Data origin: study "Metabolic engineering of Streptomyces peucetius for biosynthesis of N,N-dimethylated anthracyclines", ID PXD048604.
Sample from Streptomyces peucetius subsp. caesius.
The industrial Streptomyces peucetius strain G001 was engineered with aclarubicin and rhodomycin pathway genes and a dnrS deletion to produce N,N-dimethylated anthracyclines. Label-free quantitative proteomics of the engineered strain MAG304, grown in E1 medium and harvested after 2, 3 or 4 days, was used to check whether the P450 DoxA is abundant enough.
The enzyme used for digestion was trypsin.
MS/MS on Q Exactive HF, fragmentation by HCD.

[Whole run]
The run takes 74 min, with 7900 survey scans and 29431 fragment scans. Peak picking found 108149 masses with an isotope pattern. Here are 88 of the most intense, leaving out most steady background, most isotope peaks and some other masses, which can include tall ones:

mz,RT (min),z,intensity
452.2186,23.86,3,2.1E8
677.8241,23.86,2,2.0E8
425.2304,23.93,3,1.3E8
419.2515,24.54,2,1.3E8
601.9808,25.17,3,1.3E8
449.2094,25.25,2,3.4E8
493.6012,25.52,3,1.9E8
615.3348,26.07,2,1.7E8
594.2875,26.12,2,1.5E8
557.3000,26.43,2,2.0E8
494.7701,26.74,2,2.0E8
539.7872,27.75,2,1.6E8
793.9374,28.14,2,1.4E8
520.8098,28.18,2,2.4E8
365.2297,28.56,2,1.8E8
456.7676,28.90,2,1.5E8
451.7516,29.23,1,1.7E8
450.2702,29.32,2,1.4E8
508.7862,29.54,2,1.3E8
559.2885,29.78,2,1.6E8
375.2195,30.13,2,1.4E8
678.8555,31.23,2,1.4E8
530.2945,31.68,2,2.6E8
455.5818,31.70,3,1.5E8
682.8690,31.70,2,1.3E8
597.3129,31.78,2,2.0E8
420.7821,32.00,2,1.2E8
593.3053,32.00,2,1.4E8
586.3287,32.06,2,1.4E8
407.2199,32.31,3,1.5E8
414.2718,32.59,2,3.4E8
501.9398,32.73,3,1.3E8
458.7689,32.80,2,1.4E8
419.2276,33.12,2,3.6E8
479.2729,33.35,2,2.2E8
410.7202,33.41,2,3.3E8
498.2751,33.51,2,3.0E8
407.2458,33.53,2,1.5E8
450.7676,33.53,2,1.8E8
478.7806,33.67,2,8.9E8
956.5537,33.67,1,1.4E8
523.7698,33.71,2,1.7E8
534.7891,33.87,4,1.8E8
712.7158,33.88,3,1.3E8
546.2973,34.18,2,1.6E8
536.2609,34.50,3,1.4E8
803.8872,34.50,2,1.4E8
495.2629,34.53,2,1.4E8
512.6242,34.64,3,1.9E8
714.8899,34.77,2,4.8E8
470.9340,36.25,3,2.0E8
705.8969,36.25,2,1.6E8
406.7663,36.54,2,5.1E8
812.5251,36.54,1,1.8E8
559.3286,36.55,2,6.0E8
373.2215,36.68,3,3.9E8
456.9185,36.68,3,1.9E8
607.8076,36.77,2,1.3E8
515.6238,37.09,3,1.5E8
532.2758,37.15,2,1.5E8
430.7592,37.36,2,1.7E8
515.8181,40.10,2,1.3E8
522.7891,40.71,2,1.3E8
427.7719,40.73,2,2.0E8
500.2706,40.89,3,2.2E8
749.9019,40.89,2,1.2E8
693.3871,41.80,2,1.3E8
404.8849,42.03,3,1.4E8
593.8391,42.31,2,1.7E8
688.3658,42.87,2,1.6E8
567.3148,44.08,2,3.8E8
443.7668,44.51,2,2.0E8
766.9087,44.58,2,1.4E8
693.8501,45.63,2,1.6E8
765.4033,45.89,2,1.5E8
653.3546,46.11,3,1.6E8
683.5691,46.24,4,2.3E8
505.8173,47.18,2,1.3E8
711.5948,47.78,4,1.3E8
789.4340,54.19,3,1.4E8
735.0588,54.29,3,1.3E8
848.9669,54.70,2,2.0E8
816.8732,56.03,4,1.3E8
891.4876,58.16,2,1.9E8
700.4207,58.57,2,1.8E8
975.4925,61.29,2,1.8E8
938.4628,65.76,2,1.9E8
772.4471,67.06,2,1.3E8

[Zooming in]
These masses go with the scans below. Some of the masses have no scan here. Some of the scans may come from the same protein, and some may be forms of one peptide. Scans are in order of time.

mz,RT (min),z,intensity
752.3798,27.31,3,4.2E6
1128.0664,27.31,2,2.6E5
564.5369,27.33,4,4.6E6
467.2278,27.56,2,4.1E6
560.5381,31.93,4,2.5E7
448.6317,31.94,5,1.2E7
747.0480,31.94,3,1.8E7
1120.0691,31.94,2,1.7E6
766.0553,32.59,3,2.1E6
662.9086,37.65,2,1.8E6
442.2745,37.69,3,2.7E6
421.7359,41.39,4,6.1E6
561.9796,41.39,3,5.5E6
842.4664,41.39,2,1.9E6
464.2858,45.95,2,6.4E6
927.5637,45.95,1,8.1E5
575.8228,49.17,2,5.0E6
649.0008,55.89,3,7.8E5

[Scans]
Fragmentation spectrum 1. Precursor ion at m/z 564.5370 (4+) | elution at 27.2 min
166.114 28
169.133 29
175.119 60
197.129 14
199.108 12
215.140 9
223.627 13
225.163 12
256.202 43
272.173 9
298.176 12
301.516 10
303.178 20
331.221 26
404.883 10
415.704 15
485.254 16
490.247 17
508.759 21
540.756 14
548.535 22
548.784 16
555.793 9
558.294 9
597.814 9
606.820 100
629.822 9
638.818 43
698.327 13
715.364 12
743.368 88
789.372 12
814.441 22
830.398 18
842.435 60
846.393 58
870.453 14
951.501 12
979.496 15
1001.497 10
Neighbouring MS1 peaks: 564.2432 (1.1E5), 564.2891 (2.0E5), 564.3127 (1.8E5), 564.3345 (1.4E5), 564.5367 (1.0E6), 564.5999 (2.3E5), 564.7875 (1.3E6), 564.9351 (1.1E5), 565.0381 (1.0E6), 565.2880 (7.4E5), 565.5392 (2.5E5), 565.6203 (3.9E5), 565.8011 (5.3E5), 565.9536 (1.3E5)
Rank 1: LRESGAEVHPVTLTGM(ox)DDRR
Probability: 0.90
Explained peaks:
166.114	y2^2+
175.119	y1
223.627	y3^2+
298.176	internal PVT
331.221	y2
490.247	b9^2+
508.759	y9-CH4SO^2+
540.756	y9^2+
548.535	parent-CH4SO^4+
548.784	parent-CH4SO^4+ isotope
606.820	y11-CH4SO^2+
629.822	b12-H2O^2+
638.818	y11^2+
743.368	b7
814.441	a8
842.435	b8
951.501	a9
979.496	b9

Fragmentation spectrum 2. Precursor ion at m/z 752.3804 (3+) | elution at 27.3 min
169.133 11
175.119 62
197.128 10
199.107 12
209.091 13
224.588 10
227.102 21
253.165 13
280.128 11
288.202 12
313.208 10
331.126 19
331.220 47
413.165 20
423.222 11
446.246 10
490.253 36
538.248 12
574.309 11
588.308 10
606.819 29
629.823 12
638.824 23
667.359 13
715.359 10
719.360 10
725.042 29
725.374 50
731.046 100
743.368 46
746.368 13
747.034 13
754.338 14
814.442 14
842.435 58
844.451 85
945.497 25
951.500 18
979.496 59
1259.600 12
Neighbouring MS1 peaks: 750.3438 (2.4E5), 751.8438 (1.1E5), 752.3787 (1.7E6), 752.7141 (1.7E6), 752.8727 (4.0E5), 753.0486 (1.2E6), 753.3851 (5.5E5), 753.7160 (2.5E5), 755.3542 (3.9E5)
Same neutral mass as scan 1, at another charge and at about the same time. Shared peaks include that scan's b7, b8, b9, b9^2+, y1 and y2.
Rank 1: LRESGAEVHPVTLTGM(ox)DDRR
Probability: 0.90
Explained peaks:
169.133	internal PV-CO
175.119	y1
197.128	internal PV
253.165	b2-NH3
313.208	y2-H2O
331.220	y2
446.246	y3
490.253	b9^2+
588.308	b11^2+
731.046	parent-CH4SO^3+
743.368	b7
746.368	parent-H2O^3+
814.442	a8
842.435	b8
951.500	a9
979.496	b9
1259.600	y11-NH3

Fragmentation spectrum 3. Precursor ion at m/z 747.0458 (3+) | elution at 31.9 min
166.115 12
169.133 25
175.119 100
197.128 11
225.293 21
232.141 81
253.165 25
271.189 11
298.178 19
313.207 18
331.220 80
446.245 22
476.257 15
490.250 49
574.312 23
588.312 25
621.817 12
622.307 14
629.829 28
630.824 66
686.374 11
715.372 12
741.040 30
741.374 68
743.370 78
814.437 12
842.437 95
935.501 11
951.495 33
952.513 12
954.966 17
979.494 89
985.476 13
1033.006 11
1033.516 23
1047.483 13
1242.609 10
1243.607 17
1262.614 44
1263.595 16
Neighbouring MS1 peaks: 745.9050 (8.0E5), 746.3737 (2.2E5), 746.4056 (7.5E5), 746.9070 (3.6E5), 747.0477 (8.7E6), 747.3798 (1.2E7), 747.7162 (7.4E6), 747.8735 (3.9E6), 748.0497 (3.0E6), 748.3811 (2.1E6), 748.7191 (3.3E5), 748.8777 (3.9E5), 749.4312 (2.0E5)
Against scan 1, this peptide measures about 16.00 Da lighter. Shared peaks include scan 1's b7, b8, b9, b9^2+, y1, y2 and y2^2+. Moved by the same mass, divided by the ion's charge: that scan's y11^2+ to 630.824.
Rank 1: LRESGAEVHPVTLTGMDDRR
Probability: 0.90
Explained peaks:
166.115	y2^2+
169.133	internal PV-CO
175.119	y1
197.128	internal PV
253.165	b2-NH3
298.178	internal PVT
313.207	y2-H2O
331.220	y2
446.245	y3
490.250	b9^2+
588.312	b11^2+
621.817	y11-H2O^2+
622.307	y11-NH3^2+
629.829	b12-H2O^2+
630.824	y11^2+
686.374	b13-H2O^2+
715.372	a7
741.040	parent-H2O^3+
741.374	parent-NH3^3+
743.370	b7
814.437	a8
842.437	b8
954.966	b18^2+
979.494	b9
985.476	y18^2+
1033.006	b19^2+
1033.516	b19^2+ isotope
1047.483	y9-NH3
1242.609	y11-H2O
1243.607	y11-NH3

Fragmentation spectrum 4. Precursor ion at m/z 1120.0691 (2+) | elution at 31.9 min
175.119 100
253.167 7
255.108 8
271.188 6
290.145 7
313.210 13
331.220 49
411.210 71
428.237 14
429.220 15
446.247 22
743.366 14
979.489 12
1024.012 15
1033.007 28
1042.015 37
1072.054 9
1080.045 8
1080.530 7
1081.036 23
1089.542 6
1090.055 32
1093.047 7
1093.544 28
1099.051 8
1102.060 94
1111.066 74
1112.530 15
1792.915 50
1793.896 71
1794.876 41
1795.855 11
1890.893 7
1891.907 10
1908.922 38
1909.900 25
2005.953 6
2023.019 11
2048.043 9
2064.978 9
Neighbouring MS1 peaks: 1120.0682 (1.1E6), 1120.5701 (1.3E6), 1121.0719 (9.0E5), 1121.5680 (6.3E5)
The same neutral mass as scan 3, at another charge and at about the same time. The peaks in common include that scan's b7, b9, b19^2+, y1, y2 and y3.
Rank 1: LRESGAEVHPVTLTGMDDRR
Probability: 0.90
Explained peaks:
175.119	y1
253.167	b2-NH3
313.210	y2-H2O
331.220	y2
428.237	y3-H2O
429.220	y3-NH3
446.247	y3
743.366	b7
979.489	b9
1024.012	b19-H2O^2+
1033.007	b19^2+
1111.066	parent-H2O^2+
1793.896	b17
1890.893	b18-H2O
1891.907	b18-NH3
1908.922	b18

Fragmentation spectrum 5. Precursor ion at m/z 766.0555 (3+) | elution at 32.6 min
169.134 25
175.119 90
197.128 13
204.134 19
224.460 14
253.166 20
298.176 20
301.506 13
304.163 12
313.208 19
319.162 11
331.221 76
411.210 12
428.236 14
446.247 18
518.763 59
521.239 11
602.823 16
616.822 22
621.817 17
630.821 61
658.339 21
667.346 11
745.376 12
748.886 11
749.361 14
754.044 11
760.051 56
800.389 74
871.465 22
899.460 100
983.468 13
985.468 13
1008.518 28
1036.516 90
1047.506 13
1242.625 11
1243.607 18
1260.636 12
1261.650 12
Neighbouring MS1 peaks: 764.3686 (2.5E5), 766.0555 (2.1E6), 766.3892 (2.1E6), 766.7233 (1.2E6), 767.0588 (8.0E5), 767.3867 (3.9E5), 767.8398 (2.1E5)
Rank 1: (cam)-LRESGAEVHPVTLTGMDDRR
Probability: 0.25
Other candidates: none of these [0.75]
Explained peaks:
169.134	internal PV-CO
175.119	y1
197.128	internal PV
298.176	internal PVT
313.208	y2-H2O
331.221	y2
428.236	y3-H2O
446.247	y3
518.763	b9^2+
616.822	b11^2+
621.817	y11-H2O^2+
630.821	y11^2+
658.339	b12-H2O^2+
667.346	b12^2+
748.886	y13^2+
760.051	parent-H2O^3+
800.389	b7
871.465	a8
899.460	b8
983.468	b18^2+
985.468	y18^2+
1008.518	a9
1036.516	b9
1242.625	y11-H2O
1243.607	y11-NH3
1260.636	y11
1261.650	y11 isotope

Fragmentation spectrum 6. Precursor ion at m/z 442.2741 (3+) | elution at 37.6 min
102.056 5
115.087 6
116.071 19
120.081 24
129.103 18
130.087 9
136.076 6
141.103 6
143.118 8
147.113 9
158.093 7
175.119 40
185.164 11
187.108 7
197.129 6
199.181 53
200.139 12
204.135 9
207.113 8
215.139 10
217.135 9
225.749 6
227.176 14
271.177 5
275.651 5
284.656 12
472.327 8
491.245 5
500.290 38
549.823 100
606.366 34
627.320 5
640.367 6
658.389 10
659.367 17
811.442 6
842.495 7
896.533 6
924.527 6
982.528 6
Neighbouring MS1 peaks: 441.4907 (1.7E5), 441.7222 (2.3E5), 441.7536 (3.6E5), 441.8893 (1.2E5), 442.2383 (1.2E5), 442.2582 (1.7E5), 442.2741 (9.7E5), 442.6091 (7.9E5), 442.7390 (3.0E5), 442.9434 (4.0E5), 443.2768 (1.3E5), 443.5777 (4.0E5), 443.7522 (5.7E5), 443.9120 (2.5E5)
Rank 1: LLVANRGEIAIR
Probability: 0.99
Protein: Pyruvate carboxylase (OGH68_01335, A0ABY6HZW2)
Explained peaks:
102.056	imm(E)
158.093	y1-NH3
175.119	y1
199.181	a2
227.176	b2
271.177	y2-NH3
472.327	y4
500.290	y9^2+
549.823	y10^2+
606.366	y11^2+
658.389	y6

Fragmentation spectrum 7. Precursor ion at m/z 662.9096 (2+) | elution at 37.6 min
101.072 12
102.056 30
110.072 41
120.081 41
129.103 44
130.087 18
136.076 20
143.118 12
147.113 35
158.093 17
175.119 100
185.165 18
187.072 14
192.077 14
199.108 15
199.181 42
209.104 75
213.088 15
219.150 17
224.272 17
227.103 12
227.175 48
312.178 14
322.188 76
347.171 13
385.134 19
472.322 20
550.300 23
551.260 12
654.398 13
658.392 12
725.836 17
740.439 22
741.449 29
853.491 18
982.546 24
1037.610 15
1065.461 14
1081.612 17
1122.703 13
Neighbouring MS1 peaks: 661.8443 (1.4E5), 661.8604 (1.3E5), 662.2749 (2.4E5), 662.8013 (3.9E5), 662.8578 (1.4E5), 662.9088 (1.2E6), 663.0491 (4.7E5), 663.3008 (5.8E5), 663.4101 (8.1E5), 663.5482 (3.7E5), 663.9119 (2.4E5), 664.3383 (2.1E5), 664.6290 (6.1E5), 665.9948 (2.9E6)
Same neutral mass as scan 6, in a different charge state and at about the same time. Shared peaks include that scan's b2, y1, y4 and y6.
Rank 1: LLVANRGEIAIR
Probability: 0.90
Protein: Pyruvate carboxylase (OGH68_01335, A0ABY6HZW2)
Explained peaks:
102.056	imm(E)
158.093	y1-NH3
175.119	y1
199.181	a2
227.175	b2
472.322	y4
654.398	parent-NH3^2+
658.392	y6
853.491	b8
982.546	y9-NH3
1037.610	b10
1081.612	y10-NH3

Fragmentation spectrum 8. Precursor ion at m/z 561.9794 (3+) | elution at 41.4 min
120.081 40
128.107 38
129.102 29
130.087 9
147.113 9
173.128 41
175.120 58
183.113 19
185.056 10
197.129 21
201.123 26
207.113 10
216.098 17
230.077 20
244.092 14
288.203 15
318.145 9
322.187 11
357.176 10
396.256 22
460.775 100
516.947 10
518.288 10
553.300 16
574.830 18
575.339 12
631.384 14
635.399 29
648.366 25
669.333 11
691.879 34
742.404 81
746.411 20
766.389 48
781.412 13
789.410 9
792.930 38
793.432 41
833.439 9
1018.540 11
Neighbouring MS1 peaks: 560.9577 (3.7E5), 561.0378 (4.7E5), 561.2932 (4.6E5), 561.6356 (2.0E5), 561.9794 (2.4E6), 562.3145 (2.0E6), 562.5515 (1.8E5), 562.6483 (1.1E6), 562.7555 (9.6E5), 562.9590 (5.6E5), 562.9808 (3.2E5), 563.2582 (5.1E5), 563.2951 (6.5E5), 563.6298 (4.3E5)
Rank 1: VTTSFIDERPHLLR
Probability: 0.99
Protein: Pyruvate carboxylase (OGH68_01335, A0ABY6HZW2)
Explained peaks:
120.081	imm(F)
173.128	a2
175.120	y1
183.113	b2-H2O
201.123	b2
288.203	y2
396.256	y6^2+
460.775	y7^2+
518.288	y8^2+
574.830	y9^2+
635.399	y5
648.366	y10^2+
691.879	y11^2+
742.404	y12^2+
792.930	y13^2+
793.432	y13^2+ isotope
1018.540	y8-NH3

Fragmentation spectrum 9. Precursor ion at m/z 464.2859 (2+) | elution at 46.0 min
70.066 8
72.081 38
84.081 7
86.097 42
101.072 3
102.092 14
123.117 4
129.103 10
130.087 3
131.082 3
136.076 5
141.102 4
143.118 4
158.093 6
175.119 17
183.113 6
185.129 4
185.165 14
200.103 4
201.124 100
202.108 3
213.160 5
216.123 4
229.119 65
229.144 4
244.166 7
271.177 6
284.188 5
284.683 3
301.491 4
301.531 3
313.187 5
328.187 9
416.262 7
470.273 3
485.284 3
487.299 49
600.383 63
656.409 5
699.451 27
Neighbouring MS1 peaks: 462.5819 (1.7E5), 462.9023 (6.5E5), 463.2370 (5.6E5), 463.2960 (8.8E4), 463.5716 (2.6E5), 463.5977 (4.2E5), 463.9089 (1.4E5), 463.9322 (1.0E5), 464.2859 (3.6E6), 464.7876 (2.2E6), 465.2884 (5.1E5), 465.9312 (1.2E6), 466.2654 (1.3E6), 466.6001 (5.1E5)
Rank 1: DLVIAQLR
Probability: 0.99
Protein: Pyruvate carboxylase (OGH68_01335, A0ABY6HZW2)
Explained peaks:
72.081	imm(V)
86.097	imm(L/I)
101.072	imm(Q)
158.093	y1-NH3
175.119	y1
185.129	internal IA
185.165	internal LV-CO
200.103	internal AQ
201.124	a2
213.160	internal LV
229.119	b2
271.177	y2-NH3
313.187	internal IAQ
328.187	b3
416.262	y3
470.273	y4-NH3
487.299	y4
600.383	y5
699.451	y6

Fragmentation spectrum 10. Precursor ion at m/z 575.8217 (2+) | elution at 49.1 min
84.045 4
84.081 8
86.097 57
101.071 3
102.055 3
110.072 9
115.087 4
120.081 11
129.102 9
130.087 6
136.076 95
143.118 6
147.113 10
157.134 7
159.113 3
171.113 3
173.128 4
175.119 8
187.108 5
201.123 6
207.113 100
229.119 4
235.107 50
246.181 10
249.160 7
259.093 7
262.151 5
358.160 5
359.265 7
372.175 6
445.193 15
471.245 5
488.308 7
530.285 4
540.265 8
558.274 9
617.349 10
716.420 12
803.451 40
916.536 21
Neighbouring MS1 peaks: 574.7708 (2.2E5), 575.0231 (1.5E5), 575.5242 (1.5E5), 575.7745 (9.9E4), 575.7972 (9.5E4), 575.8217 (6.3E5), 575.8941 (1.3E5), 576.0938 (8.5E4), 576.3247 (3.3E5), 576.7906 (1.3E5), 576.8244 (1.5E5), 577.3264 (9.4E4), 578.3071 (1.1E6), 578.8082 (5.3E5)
Rank 1: AYLSVEEIVK
Probability: 0.99
Protein: Pyruvate carboxylase (OGH68_01335, A0ABY6HZW2)
Explained peaks:
84.045	imm(E-H2O)
84.081	imm(K-NH3)
86.097	imm(L/I)
102.055	imm(E)
129.102	y1-H2O
130.087	y1-NH3
136.076	imm(Y)
147.113	y1
159.113	internal SV-CO
173.128	internal LS-CO
187.108	internal SV
201.123	internal LS
207.113	a2
229.119	internal VE
235.107	b2
246.181	y2
259.093	internal EE
358.160	internal VEE
359.265	y3
372.175	internal EEI
445.193	internal SVEE
471.245	internal VEEI
488.308	y4
617.349	y5
716.420	y6
803.451	y7
916.536	y8

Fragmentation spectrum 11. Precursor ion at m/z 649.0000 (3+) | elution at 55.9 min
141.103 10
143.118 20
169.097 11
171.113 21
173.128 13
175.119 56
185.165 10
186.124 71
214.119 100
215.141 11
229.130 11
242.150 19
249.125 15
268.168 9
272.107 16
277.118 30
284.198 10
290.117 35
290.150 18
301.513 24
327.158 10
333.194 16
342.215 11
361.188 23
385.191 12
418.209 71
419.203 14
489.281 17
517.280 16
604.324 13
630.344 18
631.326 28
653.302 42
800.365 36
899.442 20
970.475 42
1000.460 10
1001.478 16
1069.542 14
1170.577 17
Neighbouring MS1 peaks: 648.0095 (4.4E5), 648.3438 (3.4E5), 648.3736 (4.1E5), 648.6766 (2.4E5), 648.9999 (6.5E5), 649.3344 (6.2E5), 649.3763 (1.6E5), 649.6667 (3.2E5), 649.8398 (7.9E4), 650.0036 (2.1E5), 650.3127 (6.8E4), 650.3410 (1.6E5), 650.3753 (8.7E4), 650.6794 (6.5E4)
Rank 1: AAFELGVSTVAVFPHEDR
Probability: 0.90
Protein: Pyruvate carboxylase (OGH68_01335, A0ABY6HZW2)
Explained peaks:
175.119	y1
290.150	b3
327.158	y5^2+
653.302	y5
800.365	y6
899.442	y7
970.475	y8
1069.542	y9
1170.577	y10

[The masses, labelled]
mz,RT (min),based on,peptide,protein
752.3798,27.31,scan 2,LRESGAEVHPVTLTGM(ox)DDRR,-
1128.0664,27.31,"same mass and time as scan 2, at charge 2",LRESGAEVHPVTLTGM(ox)DDRR,-
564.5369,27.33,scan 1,LRESGAEVHPVTLTGM(ox)DDRR,-
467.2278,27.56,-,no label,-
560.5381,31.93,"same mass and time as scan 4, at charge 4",LRESGAEVHPVTLTGMDDRR,-
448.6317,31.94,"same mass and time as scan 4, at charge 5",LRESGAEVHPVTLTGMDDRR,-
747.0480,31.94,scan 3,LRESGAEVHPVTLTGMDDRR,-
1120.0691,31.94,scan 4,LRESGAEVHPVTLTGMDDRR,-
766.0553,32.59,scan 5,(cam)-LRESGAEVHPVTLTGMDDRR (only a guess),-
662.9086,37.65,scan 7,LLVANRGEIAIR,Pyruvate carboxylase (A0ABY6HZW2)
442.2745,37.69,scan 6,LLVANRGEIAIR,Pyruvate carboxylase (A0ABY6HZW2)
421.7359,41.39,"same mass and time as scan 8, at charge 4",VTTSFIDERPHLLR,Pyruvate carboxylase (A0ABY6HZW2)
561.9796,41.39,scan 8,VTTSFIDERPHLLR,Pyruvate carboxylase (A0ABY6HZW2)
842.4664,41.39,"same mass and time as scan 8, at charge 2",VTTSFIDERPHLLR,Pyruvate carboxylase (A0ABY6HZW2)
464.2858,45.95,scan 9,DLVIAQLR,Pyruvate carboxylase (A0ABY6HZW2)
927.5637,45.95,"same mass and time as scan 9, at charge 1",DLVIAQLR,Pyruvate carboxylase (A0ABY6HZW2)
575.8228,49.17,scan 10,AYLSVEEIVK,Pyruvate carboxylase (A0ABY6HZW2)
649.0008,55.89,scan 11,AAFELGVSTVAVFPHEDR,Pyruvate carboxylase (A0ABY6HZW2)

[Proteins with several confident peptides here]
- Scans 6, 7, 8, 9, 10 and 11: 5 peptides of Pyruvate carboxylase (OGH68_01335, A0ABY6HZW2). These scans cover residues 5-16, 20-37, 60-69, 307-314 and 440-453 of its 1126 residues.